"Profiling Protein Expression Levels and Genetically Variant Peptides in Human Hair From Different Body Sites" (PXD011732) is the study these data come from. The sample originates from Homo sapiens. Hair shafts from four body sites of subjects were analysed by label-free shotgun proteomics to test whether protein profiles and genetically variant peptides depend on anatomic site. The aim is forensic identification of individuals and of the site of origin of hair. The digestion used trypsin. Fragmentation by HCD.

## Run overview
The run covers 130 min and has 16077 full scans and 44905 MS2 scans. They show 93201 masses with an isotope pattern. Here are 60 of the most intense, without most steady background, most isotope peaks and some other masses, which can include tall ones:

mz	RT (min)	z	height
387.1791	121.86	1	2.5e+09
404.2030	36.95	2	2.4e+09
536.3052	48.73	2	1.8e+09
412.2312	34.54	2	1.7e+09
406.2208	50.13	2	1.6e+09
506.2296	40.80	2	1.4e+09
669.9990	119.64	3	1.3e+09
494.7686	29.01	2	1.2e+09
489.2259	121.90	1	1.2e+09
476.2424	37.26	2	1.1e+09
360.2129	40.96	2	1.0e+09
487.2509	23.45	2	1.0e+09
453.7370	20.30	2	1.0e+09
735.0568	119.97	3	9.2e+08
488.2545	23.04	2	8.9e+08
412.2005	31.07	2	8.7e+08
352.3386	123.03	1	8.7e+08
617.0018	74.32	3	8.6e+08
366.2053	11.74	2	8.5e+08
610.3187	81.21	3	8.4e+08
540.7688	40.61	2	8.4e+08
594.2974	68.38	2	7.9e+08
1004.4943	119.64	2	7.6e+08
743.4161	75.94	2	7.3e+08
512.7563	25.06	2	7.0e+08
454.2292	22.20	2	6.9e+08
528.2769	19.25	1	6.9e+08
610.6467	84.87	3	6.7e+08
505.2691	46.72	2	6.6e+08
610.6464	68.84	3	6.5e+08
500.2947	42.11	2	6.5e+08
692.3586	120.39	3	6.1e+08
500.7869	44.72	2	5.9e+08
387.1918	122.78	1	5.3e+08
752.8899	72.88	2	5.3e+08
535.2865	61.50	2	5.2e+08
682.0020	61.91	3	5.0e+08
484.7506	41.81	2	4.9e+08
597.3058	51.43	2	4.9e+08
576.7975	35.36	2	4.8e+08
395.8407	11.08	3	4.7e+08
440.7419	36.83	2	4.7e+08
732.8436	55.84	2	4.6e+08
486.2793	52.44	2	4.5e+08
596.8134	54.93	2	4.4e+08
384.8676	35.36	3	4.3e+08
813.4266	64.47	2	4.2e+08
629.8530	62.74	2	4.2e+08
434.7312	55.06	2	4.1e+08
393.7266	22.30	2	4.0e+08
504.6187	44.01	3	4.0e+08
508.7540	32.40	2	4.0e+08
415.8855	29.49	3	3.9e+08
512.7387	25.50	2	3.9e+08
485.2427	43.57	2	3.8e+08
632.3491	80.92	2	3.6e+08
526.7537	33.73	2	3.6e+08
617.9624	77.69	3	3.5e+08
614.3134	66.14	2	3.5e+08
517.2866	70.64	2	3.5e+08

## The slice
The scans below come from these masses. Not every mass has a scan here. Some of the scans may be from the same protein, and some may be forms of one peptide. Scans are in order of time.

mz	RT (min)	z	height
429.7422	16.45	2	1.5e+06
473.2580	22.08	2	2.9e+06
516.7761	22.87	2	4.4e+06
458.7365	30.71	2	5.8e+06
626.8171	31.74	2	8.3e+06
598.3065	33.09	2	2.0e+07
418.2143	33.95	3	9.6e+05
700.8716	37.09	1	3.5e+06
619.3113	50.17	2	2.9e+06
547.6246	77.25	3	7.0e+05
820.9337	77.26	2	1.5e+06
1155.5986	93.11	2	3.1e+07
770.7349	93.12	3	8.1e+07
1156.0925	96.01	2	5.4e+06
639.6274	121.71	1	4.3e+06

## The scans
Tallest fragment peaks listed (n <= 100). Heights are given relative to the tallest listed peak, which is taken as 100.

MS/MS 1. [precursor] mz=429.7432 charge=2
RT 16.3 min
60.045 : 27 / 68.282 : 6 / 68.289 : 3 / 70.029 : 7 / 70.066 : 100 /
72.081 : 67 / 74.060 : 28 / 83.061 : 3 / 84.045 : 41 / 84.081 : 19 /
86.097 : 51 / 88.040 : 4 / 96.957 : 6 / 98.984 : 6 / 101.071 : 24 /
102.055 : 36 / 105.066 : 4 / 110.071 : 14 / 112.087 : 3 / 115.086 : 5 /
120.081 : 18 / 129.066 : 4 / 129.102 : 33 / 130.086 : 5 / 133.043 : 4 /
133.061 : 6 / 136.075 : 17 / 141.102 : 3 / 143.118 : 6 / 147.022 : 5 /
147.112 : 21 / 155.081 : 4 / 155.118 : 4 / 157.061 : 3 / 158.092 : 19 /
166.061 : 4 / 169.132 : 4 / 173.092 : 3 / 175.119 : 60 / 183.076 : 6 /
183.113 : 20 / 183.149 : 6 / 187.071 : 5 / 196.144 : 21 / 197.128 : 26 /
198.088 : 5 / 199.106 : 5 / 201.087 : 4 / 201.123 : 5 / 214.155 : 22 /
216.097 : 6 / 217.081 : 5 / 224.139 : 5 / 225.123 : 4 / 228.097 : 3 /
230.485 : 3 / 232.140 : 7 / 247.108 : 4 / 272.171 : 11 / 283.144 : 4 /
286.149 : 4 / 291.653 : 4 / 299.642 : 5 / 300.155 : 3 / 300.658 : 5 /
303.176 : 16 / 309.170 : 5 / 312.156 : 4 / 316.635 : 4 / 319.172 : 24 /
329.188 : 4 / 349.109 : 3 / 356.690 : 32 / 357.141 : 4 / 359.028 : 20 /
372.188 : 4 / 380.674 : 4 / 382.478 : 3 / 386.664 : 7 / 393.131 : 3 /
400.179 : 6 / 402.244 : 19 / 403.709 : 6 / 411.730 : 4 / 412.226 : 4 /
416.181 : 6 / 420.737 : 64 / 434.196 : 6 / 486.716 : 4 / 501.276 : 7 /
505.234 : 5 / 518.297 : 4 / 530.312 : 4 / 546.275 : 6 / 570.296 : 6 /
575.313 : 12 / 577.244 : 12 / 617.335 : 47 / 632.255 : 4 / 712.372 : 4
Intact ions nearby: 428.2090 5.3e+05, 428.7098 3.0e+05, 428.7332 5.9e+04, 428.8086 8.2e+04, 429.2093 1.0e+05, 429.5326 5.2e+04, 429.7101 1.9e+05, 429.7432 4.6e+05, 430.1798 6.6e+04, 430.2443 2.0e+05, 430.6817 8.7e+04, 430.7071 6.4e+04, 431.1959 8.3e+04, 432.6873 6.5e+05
First choice: QLSQVQR
Probability correct: 98%
Other candidates: none
Marked peaks: imm. S = 60.045, imm. V = 72.081, imm. Q-NH3 = 84.045, imm. L/I = 86.097, a1 = 101.071, imm. R-NH3 = 112.087, y1-NH3 = 158.092, y1 = 175.119, a2 = 214.155, b2-H2O = 224.139, b2-NH3 = 225.123, y2-NH3 = 286.149, y5-NH3 2+ = 300.658, y2 = 303.176, y5 2+ = 309.170, b3-NH3 = 312.156, y3 = 402.244, precursor-H2O 2+ = 420.737, y4 = 530.312, y5 = 617.335

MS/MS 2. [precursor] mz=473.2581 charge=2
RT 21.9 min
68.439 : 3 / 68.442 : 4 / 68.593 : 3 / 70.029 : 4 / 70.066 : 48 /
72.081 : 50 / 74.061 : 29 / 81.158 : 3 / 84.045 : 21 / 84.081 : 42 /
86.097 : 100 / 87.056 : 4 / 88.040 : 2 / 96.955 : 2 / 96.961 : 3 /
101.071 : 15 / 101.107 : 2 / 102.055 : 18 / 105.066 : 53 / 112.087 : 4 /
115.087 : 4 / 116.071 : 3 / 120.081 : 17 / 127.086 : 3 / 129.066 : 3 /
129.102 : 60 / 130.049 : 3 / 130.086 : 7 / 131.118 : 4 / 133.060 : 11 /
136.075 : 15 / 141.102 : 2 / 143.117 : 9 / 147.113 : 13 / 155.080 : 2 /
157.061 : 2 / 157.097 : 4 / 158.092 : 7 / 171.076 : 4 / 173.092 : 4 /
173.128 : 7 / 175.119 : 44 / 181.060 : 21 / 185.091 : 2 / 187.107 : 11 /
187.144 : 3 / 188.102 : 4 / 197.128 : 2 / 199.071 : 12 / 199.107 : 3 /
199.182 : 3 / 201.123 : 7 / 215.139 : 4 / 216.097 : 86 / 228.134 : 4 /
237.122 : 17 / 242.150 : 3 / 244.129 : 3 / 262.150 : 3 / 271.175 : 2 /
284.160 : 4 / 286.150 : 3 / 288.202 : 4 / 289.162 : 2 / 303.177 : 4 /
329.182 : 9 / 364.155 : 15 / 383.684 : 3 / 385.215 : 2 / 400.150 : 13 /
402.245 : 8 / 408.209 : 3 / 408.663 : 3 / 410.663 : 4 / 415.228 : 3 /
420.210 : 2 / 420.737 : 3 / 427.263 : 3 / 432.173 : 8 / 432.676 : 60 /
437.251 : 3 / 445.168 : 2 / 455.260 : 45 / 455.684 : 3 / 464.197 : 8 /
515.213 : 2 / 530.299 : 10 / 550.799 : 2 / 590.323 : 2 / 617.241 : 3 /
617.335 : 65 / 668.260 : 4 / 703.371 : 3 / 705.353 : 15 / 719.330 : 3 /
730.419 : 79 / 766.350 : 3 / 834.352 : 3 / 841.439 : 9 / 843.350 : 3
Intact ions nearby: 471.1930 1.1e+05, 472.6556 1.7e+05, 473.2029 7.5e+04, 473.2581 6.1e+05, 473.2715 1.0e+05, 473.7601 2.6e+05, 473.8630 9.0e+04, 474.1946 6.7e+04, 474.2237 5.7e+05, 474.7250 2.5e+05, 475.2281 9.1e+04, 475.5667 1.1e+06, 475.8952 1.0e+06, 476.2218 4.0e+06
Against scan 1, the neutral mass is about 87.03 Da heavier. The peaks in common include that scan's y1, y2, y3, y4 and y5.
First choice: SQLSQVQR
Probability correct: 99%
Other candidates: none
Marked peaks: imm. V = 72.081, imm. Q-NH3 = 84.045, imm. L/I = 86.097, imm. Q = 101.071, imm. R-NH3 = 112.087, y1-NH3 = 158.092, y1 = 175.119, a2 = 188.102, b2-NH3 = 199.071, b2 = 216.097, y2-NH3 = 286.150, y2 = 303.177, b3 = 329.182, y3-NH3 = 385.215, y3 = 402.245, y7-H2O 2+ = 420.737, y4 = 530.299, y5 = 617.335, y6 = 730.419

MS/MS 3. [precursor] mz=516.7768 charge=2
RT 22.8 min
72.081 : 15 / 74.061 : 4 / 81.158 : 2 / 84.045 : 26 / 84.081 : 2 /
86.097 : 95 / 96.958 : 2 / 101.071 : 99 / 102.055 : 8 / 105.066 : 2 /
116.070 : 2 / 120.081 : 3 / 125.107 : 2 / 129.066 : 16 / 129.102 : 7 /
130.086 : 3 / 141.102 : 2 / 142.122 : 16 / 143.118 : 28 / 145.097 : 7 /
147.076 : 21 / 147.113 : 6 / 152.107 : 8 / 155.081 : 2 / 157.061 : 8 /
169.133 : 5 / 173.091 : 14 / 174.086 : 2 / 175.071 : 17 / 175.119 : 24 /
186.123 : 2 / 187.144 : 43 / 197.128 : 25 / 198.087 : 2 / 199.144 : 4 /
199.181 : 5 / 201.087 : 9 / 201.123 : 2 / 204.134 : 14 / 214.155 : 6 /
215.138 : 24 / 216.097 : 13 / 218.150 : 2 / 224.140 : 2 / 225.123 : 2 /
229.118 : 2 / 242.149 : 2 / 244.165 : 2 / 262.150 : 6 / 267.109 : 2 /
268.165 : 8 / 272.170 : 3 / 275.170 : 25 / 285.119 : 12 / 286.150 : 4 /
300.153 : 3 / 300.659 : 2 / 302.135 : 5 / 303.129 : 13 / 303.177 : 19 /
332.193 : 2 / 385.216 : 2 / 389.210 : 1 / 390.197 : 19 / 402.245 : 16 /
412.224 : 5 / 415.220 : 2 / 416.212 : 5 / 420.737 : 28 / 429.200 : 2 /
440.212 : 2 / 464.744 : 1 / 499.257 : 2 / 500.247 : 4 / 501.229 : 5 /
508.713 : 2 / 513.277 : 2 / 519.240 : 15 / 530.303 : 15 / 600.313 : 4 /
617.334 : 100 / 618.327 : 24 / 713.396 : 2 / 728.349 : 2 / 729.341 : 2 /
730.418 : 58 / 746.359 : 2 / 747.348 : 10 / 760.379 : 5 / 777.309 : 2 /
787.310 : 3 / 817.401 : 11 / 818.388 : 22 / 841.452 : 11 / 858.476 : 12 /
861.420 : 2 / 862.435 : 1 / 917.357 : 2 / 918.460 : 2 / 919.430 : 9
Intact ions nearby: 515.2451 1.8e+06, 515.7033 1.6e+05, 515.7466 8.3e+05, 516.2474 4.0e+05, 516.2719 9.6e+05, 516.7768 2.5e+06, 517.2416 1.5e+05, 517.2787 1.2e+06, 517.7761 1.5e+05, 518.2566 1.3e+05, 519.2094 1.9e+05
Against scan 2, the neutral mass is about 87.04 Da heavier. Recurring here: that scan's y1, y2, y3, y4, y5 and y6. Shifted by that mass: that scan's b2 to 303.129 (b3 here), b3 to 416.212 (b4 here).
First choice: SSQLSQVQR
Probability correct: 99%
Other candidates: none
Marked peaks: imm. V = 72.081, imm. Q-NH3 = 84.045, imm. L/I = 86.097, imm. Q = 101.071, a2 = 147.076, b2-H2O = 157.061, b2 = 175.071, y1 = 175.119, internal SQ-H2O = 198.087, internal LS = 201.123, internal QL-CO = 214.155, internal SQ = 216.097, internal QL = 242.149, b3-H2O = 285.119, y2-NH3 = 286.150, y5-NH3 2+ = 300.659, b3 = 303.129, y2 = 303.177, y3-NH3 = 385.216, y3 = 402.245, b4 = 416.212, y7-H2O 2+ = 420.737, y8-NH3 2+ = 464.744, y4-NH3 = 513.277, y4 = 530.303, y5-NH3 = 600.313, y5 = 617.334, y6-NH3 = 713.396, y6 = 730.418, y7-NH3 = 841.452, y7 = 858.476

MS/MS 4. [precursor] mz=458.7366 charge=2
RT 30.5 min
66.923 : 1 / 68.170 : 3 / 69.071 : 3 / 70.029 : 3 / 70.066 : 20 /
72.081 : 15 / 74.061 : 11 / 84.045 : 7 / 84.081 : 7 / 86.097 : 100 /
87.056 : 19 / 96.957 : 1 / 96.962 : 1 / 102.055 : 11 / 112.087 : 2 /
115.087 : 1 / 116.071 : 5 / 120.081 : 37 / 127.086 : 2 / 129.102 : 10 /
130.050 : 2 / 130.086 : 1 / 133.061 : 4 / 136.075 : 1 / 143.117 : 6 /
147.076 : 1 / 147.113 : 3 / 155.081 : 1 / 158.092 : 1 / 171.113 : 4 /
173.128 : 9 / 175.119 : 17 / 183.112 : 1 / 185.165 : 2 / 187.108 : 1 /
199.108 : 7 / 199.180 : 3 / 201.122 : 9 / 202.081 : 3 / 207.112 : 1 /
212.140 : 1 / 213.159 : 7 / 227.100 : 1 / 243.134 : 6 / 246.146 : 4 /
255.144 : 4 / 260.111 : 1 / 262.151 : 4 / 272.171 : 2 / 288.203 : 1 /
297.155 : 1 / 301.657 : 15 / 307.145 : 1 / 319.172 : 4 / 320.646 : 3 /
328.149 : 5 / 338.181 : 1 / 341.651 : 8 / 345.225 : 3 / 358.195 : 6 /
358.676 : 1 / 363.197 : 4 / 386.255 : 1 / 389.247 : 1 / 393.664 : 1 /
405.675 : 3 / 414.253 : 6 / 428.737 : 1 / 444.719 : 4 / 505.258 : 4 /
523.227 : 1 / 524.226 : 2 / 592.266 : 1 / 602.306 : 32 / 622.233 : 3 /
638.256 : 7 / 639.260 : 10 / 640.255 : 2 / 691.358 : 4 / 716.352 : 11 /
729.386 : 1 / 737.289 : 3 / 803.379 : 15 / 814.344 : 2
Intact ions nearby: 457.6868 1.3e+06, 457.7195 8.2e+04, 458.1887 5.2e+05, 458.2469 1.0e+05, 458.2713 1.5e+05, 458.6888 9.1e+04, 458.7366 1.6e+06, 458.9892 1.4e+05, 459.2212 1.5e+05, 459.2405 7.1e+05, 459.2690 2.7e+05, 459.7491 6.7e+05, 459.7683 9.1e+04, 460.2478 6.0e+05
First choice: ISNPC(cam)GLR
Probability correct: 99%
Other candidates: none
Marked peaks: imm. P = 70.066, imm. L/I = 86.097, imm. N = 87.056, imm. R-NH3 = 112.087, internal GL-CO = 143.117, y1-NH3 = 158.092, internal GL = 171.113, a2 = 173.128, y1 = 175.119, b2-H2O = 183.112, b2 = 201.122, internal SN = 202.081, y2 = 288.203, b3-H2O = 297.155, y5 2+ = 301.657, y3 = 345.225, y6 2+ = 358.676, y4 = 505.258, y5 = 602.306, y6 = 716.352, y7 = 803.379

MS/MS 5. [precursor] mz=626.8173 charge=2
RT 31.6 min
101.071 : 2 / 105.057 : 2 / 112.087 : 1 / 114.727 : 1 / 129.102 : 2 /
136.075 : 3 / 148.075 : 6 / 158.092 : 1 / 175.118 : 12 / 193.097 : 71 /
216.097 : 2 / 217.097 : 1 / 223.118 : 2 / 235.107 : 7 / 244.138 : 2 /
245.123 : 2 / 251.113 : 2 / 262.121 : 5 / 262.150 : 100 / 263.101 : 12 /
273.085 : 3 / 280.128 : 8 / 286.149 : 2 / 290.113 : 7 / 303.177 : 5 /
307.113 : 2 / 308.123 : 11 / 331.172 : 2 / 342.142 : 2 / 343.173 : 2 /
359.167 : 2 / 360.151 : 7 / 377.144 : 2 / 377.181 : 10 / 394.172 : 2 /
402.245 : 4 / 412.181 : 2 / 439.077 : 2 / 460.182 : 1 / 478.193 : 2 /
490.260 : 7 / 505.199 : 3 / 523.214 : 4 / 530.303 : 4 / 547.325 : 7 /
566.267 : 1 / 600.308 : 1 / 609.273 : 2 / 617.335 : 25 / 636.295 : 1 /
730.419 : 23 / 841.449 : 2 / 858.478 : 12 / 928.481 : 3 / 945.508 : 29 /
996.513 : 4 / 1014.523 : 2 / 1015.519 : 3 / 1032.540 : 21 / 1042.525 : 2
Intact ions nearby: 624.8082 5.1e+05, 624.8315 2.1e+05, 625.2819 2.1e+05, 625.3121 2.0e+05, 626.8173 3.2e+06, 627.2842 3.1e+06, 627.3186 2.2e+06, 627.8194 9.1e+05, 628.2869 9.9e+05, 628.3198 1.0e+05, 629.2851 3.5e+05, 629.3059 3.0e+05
Against scan 3, the neutral mass is about 220.08 Da heavier. Shared peaks include scan 3's y1, y2, y3, y4, y5, y6 and y7. Moved by the same mass: scan 3's b3 to 523.214 (b4 here), b4 to 636.295 (b5 here).
First choice: (cam)-YSSQLSQVQR
Probability correct: 85%
Other candidates: none
Marked peaks: imm. Q = 101.071, imm. R-NH3 = 112.087, imm. Y = 136.075, y1-NH3 = 158.092, y1 = 175.118, a1 = 193.097, internal SQ = 216.097, a2 = 280.128, y2-NH3 = 286.149, b2-H2O = 290.113, y2 = 303.177, b2 = 308.123, b3-H2O = 377.144, y3 = 402.245, b4-H2O = 505.199, b4 = 523.214, y4 = 530.303, y5-NH3 = 600.308, y5 = 617.335, b5 = 636.295, y6 = 730.419, y7-NH3 = 841.449, y7 = 858.478, y8-NH3 = 928.481, y8 = 945.508, y9-H2O = 1014.523, y9-NH3 = 1015.519, y9 = 1032.540

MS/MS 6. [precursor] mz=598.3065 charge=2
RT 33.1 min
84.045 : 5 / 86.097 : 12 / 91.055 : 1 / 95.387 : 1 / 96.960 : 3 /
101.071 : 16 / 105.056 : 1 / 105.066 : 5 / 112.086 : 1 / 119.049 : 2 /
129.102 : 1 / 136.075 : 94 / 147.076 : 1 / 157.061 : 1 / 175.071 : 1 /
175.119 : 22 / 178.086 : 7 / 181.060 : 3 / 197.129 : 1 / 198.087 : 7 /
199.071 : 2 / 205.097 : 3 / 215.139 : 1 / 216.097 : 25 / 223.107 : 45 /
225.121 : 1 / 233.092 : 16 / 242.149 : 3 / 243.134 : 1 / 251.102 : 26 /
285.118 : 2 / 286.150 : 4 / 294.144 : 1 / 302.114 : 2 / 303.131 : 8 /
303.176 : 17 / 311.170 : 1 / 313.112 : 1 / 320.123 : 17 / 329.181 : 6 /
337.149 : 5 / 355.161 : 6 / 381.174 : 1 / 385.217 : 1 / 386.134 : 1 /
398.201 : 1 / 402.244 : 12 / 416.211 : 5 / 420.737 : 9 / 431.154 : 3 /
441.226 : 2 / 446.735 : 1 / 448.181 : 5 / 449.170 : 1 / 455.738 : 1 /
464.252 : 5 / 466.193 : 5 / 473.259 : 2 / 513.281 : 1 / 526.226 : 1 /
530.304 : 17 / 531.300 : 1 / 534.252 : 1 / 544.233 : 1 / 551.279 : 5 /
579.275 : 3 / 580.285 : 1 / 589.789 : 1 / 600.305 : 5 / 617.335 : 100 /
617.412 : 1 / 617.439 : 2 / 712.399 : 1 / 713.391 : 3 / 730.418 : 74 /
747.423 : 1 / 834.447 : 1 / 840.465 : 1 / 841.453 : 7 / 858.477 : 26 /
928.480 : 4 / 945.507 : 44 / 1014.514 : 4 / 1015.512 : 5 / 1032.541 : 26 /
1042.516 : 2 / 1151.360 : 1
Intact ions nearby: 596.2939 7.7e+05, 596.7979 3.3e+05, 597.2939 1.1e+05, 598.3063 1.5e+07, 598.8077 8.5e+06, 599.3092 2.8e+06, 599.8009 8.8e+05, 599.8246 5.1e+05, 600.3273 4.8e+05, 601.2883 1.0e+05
Relative to scan 5, the neutral mass is about 57.02 Da lighter. The peaks in common include scan 5's y2, y3, y4, y5, y6, y7, y8 and y9. Shifted by that mass: that scan's b2 to 251.102, b4 to 466.193, b5 to 579.275.
First choice: YSSQLSQVQR
Probability correct: 99%
Other candidates: none
Marked peaks: imm. Q-NH3 = 84.045, imm. L/I = 86.097, imm. Q = 101.071, imm. R-NH3 = 112.086, imm. Y = 136.075, internal SS-CO = 147.076, internal SS-H2O = 157.061, internal SS = 175.071, y1 = 175.119, internal SQ-H2O = 198.087, internal SQ = 216.097, a2 = 223.107, b2-H2O = 233.092, internal QL = 242.149, b2 = 251.102, internal SSQ-H2O = 285.118, y2-NH3 = 286.150, internal SSQ = 303.131, y2 = 303.176, internal SQL-H2O = 311.170, b3-H2O = 320.123, internal SQL = 329.181, y3-NH3 = 385.217, y3 = 402.244, internal SSQL = 416.211, y7-H2O 2+ = 420.737, b4-H2O = 448.181, b4-NH3 = 449.170, y8-H2O 2+ = 464.252, b4 = 466.193, y8 2+ = 473.259, y4-NH3 = 513.281, y4 = 530.304, a5 = 551.279, b5 = 579.275, precursor-NH3 2+ = 589.789, y5-NH3 = 600.305, y5 = 617.335, y6-NH3 = 713.391, y6 = 730.418, y7-H2O = 840.465, y7-NH3 = 841.453, y7 = 858.477, y8-NH3 = 928.480, y8 = 945.507, y9-NH3 = 1015.512, y9 = 1032.541

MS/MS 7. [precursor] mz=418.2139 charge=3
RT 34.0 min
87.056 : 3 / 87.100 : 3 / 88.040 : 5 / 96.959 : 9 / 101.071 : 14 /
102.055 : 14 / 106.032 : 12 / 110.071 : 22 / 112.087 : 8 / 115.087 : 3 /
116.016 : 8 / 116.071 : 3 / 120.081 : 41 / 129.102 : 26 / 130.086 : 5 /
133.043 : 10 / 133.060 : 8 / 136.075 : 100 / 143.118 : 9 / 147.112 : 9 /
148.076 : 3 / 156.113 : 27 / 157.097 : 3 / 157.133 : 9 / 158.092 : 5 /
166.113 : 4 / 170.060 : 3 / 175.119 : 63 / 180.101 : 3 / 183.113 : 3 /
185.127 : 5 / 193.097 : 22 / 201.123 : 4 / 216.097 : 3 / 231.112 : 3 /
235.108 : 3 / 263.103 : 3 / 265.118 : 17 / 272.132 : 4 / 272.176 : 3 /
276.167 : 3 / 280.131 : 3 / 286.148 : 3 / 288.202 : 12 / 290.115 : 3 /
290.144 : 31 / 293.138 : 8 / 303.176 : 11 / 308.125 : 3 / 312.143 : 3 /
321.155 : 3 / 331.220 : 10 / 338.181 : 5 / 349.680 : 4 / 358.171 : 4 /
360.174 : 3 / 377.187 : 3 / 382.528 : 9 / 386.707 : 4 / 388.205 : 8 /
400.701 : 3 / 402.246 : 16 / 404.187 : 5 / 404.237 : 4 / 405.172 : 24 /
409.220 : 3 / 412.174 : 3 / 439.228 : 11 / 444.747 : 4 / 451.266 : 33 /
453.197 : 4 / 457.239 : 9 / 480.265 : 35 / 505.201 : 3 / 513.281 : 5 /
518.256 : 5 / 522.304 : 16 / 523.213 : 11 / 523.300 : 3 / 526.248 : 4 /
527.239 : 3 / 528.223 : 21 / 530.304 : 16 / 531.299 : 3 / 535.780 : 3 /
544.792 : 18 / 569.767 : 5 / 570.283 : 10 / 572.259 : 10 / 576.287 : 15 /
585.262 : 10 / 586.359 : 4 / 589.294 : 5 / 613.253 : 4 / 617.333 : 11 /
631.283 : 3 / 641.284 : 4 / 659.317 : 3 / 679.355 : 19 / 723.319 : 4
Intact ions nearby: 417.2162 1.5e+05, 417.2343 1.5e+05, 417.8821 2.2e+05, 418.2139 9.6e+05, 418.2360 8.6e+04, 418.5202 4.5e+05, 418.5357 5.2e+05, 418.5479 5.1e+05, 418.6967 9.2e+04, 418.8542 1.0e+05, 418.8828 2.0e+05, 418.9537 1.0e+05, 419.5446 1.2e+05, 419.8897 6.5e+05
The same neutral mass as scan 5, at another charge, but 2 min later. The peaks in common include that scan's b2, b4, y1, y2, y3, y4 and y5.
First choice: (cam)-YSSQLSQVQR
Probability correct: 75%
Other candidates: none
Marked peaks: imm. Q = 101.071, imm. R-NH3 = 112.087, imm. Y = 136.075, y1-NH3 = 158.092, y1 = 175.119, a1 = 193.097, a2 = 280.131, y2-NH3 = 286.148, b2-H2O = 290.115, y2 = 303.176, b2 = 308.125, y3 = 402.246, internal QLSQ = 457.239, b4-H2O = 505.201, y4-NH3 = 513.281, b4 = 523.213, y4 = 530.304, y5 = 617.333, b6 = 723.319

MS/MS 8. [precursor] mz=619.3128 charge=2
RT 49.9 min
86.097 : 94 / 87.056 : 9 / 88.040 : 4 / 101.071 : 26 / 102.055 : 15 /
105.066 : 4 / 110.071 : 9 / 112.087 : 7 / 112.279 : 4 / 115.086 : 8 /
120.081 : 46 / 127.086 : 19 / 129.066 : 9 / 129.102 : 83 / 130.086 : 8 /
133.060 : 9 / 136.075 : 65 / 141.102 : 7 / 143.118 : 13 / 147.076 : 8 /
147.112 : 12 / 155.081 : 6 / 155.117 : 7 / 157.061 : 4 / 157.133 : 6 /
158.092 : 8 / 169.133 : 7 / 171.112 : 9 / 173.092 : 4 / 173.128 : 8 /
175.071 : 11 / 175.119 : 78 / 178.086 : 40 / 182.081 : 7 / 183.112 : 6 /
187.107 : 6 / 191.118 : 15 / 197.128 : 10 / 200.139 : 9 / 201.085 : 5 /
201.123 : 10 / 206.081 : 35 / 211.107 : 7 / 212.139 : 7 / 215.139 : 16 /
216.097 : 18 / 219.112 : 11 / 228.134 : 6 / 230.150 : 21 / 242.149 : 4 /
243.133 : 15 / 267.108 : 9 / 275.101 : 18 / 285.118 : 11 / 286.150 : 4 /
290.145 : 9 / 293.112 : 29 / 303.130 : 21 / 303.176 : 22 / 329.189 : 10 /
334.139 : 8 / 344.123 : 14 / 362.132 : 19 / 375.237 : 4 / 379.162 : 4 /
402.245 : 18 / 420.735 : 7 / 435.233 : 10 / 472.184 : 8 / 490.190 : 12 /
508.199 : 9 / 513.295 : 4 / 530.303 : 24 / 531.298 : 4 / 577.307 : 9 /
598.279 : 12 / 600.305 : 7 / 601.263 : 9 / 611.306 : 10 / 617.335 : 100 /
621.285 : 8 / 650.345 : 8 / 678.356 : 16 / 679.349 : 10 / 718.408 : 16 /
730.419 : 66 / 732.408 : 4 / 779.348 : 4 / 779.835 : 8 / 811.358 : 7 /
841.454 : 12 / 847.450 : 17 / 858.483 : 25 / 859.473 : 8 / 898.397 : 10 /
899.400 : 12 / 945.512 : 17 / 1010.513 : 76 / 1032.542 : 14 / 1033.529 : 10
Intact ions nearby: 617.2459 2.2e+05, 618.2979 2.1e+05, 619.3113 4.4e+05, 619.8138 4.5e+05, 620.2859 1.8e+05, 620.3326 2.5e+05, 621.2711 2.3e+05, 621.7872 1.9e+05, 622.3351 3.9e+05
Relative to scan 5, this peptide measures about 15.01 Da lighter. The peaks in common include scan 5's y2, y3, y4, y5, y6, y7, y8 and y9. Shifted by that mass: that scan's b2 to 293.112, b4 to 508.199, b5 to 621.285.
First choice: (ac)-YSSQLSQVQR
Probability correct: 90%
Other candidates: none
Marked peaks: imm. L/I = 86.097, imm. Q = 101.071, imm. R-NH3 = 112.087, imm. Y = 136.075, internal SS-CO = 147.076, internal SS-H2O = 157.061, y1-NH3 = 158.092, internal LS-CO = 173.128, internal SS = 175.071, y1 = 175.119, a1 = 178.086, internal LS-H2O = 183.112, internal QV-CO = 200.139, internal LS = 201.123, b1 = 206.081, internal SQ = 216.097, internal QV = 228.134, internal QL = 242.149, b2-H2O = 275.101, internal SSQ-H2O = 285.118, y2-NH3 = 286.150, b2 = 293.112, internal SSQ = 303.130, y2 = 303.176, b3-H2O = 362.132, y3 = 402.245, y7-H2O 2+ = 420.735, b4-H2O = 490.190, b4 = 508.199, y4 = 530.303, y5-NH3 = 600.305, y5 = 617.335, b5 = 621.285, y6 = 730.419, y7-NH3 = 841.454, y7 = 858.483, y8 = 945.512, y9 = 1032.542

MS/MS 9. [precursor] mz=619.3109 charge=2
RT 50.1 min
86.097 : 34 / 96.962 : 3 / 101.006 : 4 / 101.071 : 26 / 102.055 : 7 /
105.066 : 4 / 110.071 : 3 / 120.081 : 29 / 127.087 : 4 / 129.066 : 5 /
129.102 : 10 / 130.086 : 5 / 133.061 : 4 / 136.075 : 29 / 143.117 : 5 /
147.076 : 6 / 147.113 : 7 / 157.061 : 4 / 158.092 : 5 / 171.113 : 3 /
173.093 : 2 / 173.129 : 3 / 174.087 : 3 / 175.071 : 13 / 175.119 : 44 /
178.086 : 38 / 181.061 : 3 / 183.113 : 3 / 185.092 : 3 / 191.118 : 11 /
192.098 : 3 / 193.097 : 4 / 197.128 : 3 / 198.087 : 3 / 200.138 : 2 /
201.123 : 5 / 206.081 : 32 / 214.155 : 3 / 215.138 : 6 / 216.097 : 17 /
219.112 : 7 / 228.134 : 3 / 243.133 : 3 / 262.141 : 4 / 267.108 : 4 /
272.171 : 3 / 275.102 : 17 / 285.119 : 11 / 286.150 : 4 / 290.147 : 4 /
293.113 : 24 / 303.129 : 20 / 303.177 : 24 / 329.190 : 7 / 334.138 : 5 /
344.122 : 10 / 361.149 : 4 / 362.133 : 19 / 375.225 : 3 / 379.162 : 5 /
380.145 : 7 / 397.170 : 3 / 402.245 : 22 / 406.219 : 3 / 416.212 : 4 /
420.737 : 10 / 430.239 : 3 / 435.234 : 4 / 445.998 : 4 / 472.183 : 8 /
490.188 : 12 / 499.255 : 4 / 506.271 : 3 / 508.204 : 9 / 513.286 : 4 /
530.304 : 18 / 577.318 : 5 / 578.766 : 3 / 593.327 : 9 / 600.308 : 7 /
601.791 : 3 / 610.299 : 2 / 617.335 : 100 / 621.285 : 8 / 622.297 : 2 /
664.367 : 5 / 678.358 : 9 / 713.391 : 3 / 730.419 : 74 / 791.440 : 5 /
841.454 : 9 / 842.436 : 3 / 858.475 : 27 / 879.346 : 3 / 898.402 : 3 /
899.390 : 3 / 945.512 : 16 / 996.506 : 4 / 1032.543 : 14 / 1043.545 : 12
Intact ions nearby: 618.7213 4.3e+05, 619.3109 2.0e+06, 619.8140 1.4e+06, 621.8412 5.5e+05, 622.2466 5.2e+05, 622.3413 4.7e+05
Same precursor as scan 8 and at about the same time. The peaks in common include scan 8's y2, y3, y4, y5, y6, y7, y8 and y9.
First choice: (ac)-YSSQLSQVQR
Probability correct: 90%
Other candidates: none
Marked peaks: imm. L/I = 86.097, imm. Q = 101.071, imm. Y = 136.075, internal SS-CO = 147.076, internal SS-H2O = 157.061, y1-NH3 = 158.092, internal LS-CO = 173.129, internal SS = 175.071, y1 = 175.119, a1 = 178.086, internal LS-H2O = 183.113, internal SQ-H2O = 198.087, internal QV-CO = 200.138, internal LS = 201.123, b1 = 206.081, internal SQ = 216.097, internal QV = 228.134, b2-H2O = 275.102, internal SSQ-H2O = 285.119, y2-NH3 = 286.150, b2 = 293.113, internal SSQ = 303.129, y2 = 303.177, b3-H2O = 362.133, b3 = 380.145, y3 = 402.245, internal SSQL = 416.212, y7-H2O 2+ = 420.737, b4-H2O = 490.188, b4 = 508.204, y4 = 530.304, y5-NH3 = 600.308, precursor-H2O 2+ = 610.299, y5 = 617.335, b5 = 621.285, y6-NH3 = 713.391, y6 = 730.419, y7-NH3 = 841.454, y7 = 858.475, y8 = 945.512, y9 = 1032.543

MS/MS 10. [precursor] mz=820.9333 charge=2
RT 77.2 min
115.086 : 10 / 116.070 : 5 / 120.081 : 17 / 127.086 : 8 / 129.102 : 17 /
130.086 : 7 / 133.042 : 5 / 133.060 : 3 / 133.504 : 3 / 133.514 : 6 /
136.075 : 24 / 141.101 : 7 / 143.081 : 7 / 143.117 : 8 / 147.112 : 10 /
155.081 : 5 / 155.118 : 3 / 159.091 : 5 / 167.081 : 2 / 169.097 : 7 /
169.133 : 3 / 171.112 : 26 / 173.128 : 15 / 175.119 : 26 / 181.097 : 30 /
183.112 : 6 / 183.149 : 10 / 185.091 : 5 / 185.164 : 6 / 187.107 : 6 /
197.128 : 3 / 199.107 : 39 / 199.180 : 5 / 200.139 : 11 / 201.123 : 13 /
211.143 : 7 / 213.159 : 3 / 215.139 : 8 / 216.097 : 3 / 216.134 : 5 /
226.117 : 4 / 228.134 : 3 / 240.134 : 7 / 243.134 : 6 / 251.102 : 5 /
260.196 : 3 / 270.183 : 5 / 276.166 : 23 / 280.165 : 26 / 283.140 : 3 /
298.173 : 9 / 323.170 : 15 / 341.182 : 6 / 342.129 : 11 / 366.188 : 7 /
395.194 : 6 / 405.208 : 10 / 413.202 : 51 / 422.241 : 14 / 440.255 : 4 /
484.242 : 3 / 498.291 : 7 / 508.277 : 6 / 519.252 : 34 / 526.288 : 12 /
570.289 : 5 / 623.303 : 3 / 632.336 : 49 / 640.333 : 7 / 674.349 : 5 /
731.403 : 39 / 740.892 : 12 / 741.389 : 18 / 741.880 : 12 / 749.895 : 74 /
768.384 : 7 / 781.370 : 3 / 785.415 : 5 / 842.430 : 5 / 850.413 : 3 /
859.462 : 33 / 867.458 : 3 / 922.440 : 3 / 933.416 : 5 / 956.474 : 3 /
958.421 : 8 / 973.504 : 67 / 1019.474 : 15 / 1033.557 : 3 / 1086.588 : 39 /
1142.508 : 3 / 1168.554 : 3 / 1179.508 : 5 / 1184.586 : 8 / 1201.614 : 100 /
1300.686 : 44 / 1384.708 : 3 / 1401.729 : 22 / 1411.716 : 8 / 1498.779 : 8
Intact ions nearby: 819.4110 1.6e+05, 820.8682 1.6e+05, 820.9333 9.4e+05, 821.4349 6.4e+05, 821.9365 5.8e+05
First choice: AAPTVDLNQVLNETR
Probability correct: 99%
Other candidates: none
Marked peaks: a2 = 115.086, internal AP-CO = 141.101, b2 = 143.081, internal AP = 169.097, internal PT-CO = 171.112, internal TV-CO = 173.128, y1 = 175.119, internal PT-H2O = 181.097, internal TV-H2O = 183.112, internal VL-CO = 185.164, internal PT = 199.107, internal LN-CO = 200.139, internal TV = 201.123, internal VL = 213.159, internal LN = 228.134, b3 = 240.134, y2 = 276.166, internal PTV-H2O = 280.165, internal PTV = 298.173, b4-H2O = 323.170, b4 = 341.182, y3 = 405.208, internal PTVD = 413.202, b5-H2O = 422.241, y4 = 519.252, internal PTVDL = 526.288, y5 = 632.336, internal PTVDLN = 640.333, y6 = 731.403, y13-H2O 2+ = 740.892, y13-NH3 2+ = 741.389, y13 2+ = 749.895, y14 2+ = 785.415, y7-NH3 = 842.430, y7 = 859.462, y8-NH3 = 956.474, y8 = 973.504, y9 = 1086.588, y10-NH3 = 1184.586, y10 = 1201.614, y11 = 1300.686, y12-NH3 = 1384.708, y12 = 1401.729, y13 = 1498.779

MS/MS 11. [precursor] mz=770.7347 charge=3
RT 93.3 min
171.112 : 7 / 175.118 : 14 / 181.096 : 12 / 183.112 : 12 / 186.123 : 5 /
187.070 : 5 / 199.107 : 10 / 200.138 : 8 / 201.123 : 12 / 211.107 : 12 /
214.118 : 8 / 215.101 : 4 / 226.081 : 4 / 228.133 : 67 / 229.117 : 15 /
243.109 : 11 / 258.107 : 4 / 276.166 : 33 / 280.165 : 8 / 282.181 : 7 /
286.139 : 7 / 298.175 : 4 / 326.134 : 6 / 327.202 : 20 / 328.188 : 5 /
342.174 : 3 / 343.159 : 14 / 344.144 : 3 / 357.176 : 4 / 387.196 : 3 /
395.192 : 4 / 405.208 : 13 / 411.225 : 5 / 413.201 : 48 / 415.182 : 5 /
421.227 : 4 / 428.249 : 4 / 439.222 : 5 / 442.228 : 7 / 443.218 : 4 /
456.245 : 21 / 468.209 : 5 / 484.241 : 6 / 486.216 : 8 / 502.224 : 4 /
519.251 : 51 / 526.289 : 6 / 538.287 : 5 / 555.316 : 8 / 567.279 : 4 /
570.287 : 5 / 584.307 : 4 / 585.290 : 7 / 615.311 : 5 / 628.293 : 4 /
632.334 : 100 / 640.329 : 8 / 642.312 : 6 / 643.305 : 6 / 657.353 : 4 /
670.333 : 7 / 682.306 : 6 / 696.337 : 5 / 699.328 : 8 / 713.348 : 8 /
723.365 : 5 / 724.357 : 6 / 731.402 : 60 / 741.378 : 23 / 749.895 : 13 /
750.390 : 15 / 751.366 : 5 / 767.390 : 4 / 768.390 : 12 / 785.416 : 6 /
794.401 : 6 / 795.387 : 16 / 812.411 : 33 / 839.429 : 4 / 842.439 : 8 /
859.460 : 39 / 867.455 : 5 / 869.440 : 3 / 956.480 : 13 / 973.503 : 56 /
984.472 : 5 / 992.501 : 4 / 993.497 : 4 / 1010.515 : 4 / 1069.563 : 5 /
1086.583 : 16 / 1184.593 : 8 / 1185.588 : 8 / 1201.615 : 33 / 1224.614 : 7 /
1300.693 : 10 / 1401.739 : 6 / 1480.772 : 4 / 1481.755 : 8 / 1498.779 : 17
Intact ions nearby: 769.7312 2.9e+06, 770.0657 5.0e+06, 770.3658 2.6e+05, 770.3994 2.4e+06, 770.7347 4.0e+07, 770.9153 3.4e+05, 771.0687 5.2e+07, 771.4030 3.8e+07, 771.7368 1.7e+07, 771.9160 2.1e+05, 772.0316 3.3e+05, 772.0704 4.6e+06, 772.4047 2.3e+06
Relative to scan 10, this peptide measures about 669.33 Da heavier. Shared peaks include scan 10's y8, y9, y10, y11, y12, y13, y13 2+ and y14 2+. Moved by the same mass: scan 10's b2 to 812.411 (b8 here), b4 to 1010.515 (b10 here).
First choice: LNVEVDAAPTVDLNQVLNETR
Probability correct: 99%
Other candidates: none
Marked peaks: internal PT-CO = 171.112, y1 = 175.118, internal PT-H2O = 181.096, internal TV-H2O = 183.112, internal NV-CO = 186.123, internal DA = 187.070, internal PT = 199.107, a2 = 200.138, internal TV = 201.123, b2-NH3 = 211.107, internal NV = 214.118, internal VD = 215.101, b2 = 228.133, internal VE = 229.117, internal NQ = 243.109, internal DAA = 258.107, y2 = 276.166, internal PTV-H2O = 280.165, internal VDA = 286.139, internal PTV = 298.175, internal EVD-H2O = 326.134, b3 = 327.202, internal VEV = 328.188, internal NQV = 342.174, internal NVE = 343.159, internal EVD = 344.144, internal LNE = 357.176, y3-H2O = 387.196, y3 = 405.208, internal PTVD = 413.201, internal EVDA = 415.182, y7-H2O 2+ = 421.227, a4 = 428.249, b4-NH3 = 439.222, internal NVEV = 442.228, b4 = 456.245, y4-NH3 = 502.224, y4 = 519.251, internal PTVDL = 526.289, b5-NH3 = 538.287, b5 = 555.316, y5-NH3 = 615.311, y5 = 632.334, internal PTVDLN = 640.329, b6 = 670.333, b7-H2O = 723.365, y6 = 731.402, b7 = 741.378, y13 2+ = 749.895, y13 2+ M+1 = 750.390, y14 2+ = 785.416, b8-H2O = 794.401, b8-NH3 = 795.387, b8 = 812.411, y7-NH3 = 842.439, y7 = 859.460, y16-H2O 2+ = 869.440, y8-NH3 = 956.480, y8 = 973.503, y18 2+ = 992.501, b10 = 1010.515, y9-NH3 = 1069.563, y9 = 1086.583, y10-NH3 = 1184.593, y10-NH3 M+1 = 1185.588, y10 = 1201.615, b12 = 1224.614, y11 = 1300.693, y12 = 1401.739, y13-H2O = 1480.772, y13-NH3 = 1481.755, y13 = 1498.779

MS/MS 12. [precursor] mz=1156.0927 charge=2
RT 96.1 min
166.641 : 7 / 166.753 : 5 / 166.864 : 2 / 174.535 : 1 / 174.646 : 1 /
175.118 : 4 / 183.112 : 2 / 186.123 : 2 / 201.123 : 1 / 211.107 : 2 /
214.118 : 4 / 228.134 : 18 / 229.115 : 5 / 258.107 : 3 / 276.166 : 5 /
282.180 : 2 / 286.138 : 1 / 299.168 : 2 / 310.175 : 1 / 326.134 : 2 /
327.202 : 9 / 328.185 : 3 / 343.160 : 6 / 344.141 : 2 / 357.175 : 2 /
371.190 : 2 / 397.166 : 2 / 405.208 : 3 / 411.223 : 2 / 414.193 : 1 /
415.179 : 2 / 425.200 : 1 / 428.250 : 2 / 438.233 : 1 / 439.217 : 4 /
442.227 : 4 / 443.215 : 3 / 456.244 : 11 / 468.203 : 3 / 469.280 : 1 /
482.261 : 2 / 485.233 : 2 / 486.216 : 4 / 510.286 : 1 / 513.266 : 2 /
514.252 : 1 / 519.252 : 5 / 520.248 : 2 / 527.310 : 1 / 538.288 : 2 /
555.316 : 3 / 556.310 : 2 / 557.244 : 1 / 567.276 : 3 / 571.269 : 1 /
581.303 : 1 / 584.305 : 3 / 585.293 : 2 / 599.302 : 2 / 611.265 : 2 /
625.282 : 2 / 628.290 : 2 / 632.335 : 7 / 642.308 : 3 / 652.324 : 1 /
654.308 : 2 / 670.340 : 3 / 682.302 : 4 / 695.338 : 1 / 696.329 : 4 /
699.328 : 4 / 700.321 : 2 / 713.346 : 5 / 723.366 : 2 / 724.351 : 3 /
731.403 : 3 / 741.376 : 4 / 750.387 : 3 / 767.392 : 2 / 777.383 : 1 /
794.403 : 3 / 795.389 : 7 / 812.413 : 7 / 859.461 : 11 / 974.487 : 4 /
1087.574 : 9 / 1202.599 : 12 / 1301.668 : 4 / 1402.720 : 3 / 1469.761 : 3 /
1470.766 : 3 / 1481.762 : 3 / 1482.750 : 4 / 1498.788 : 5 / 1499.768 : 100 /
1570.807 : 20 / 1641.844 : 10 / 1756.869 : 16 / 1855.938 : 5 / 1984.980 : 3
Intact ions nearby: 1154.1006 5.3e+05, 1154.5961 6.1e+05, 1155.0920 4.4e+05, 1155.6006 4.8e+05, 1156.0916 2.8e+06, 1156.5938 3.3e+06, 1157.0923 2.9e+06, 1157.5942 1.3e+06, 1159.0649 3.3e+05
Relative to scan 11, this peptide measures about 0.99 Da heavier. Recurring here: scan 11's b8, y1, y2, y3, y4, y5, y6 and y7. Shifted by that mass: scan 11's y8 to 974.487, y9 to 1087.574, y10 to 1202.599, y11 to 1301.668, y12 to 1402.720.
First choice: LNVEVDAAPTVDLN(deam)QVLNETR
Probability correct: 98%
Other candidates: none
Marked peaks: y1 = 175.118, internal TV-H2O = 183.112, internal NV-CO = 186.123, internal TV = 201.123, b2-NH3 = 211.107, internal NV = 214.118, b2 = 228.134, internal DAA = 258.107, y2 = 276.166, internal VDA = 286.138, b3-NH3 = 310.175, b3 = 327.202, internal VEV = 328.185, internal NVE = 343.160, internal LN(deam)Q = 357.175, y3 = 405.208, internal EVDA = 415.179, a4 = 428.250, b4-H2O = 438.233, b4-NH3 = 439.217, internal NVEV = 442.227, internal VEVD = 443.215, b4 = 456.244, y4 = 519.252, b5-NH3 = 538.288, b5 = 555.316, y5 = 632.335, b6-H2O = 652.324, b6 = 670.340, b7-H2O = 723.366, b7-NH3 = 724.351, y6 = 731.403, b7 = 741.376, y13 2+ = 750.387, b8-H2O = 794.403, b8-NH3 = 795.389, b8 = 812.413, y7 = 859.461, y8 = 974.487, y9 = 1087.574, y10 = 1202.599, y11 = 1301.668, y12 = 1402.720, y13-H2O = 1481.762, y13-NH3 = 1482.750, y13 = 1499.768, y14 = 1570.807, y15 = 1641.844, y16 = 1756.869, y17 = 1855.938, y18 = 1984.980

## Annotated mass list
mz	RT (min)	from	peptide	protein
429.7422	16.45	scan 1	QLSQVQR	KRT33A (or a close relative)
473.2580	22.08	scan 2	SQLSQVQR	KRT33A (or a close relative)
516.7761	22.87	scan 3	SSQLSQVQR	KRT33A (or a close relative)
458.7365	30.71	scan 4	ISNPC(cam)GLR	KRT33A (or a close relative)
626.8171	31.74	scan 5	(cam)-YSSQLSQVQR	KRT33A (or a close relative)
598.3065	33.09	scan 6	YSSQLSQVQR	KRT33A (or a close relative)
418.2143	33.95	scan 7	(cam)-YSSQLSQVQR (uncertain)	KRT33A (or a close relative), if the peptide is right
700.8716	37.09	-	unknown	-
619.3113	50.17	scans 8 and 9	(ac)-YSSQLSQVQR	KRT33A (or a close relative)
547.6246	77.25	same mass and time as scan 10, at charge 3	AAPTVDLNQVLNETR	KRT33A (or a close relative)
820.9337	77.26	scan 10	AAPTVDLNQVLNETR	KRT33A (or a close relative)
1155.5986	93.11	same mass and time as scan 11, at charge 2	LNVEVDAAPTVDLNQVLNETR	KRT33A (or a close relative)
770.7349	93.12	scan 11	LNVEVDAAPTVDLNQVLNETR	KRT33A (or a close relative)
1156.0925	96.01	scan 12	LNVEVDAAPTVDLN(deam)QVLNETR	KRT33A (or a close relative)
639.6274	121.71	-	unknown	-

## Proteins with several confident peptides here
- Scans 1, 2, 3, 4, 5, 6, 8, 9, 10, 11 and 12: 7 peptides of Keratin, type I cuticular Ha3-I (KRT33A, O76009). These scans cover residues 209-229, 307-316 and 386-393 of its 404 residues. Scan 7 may belong here too.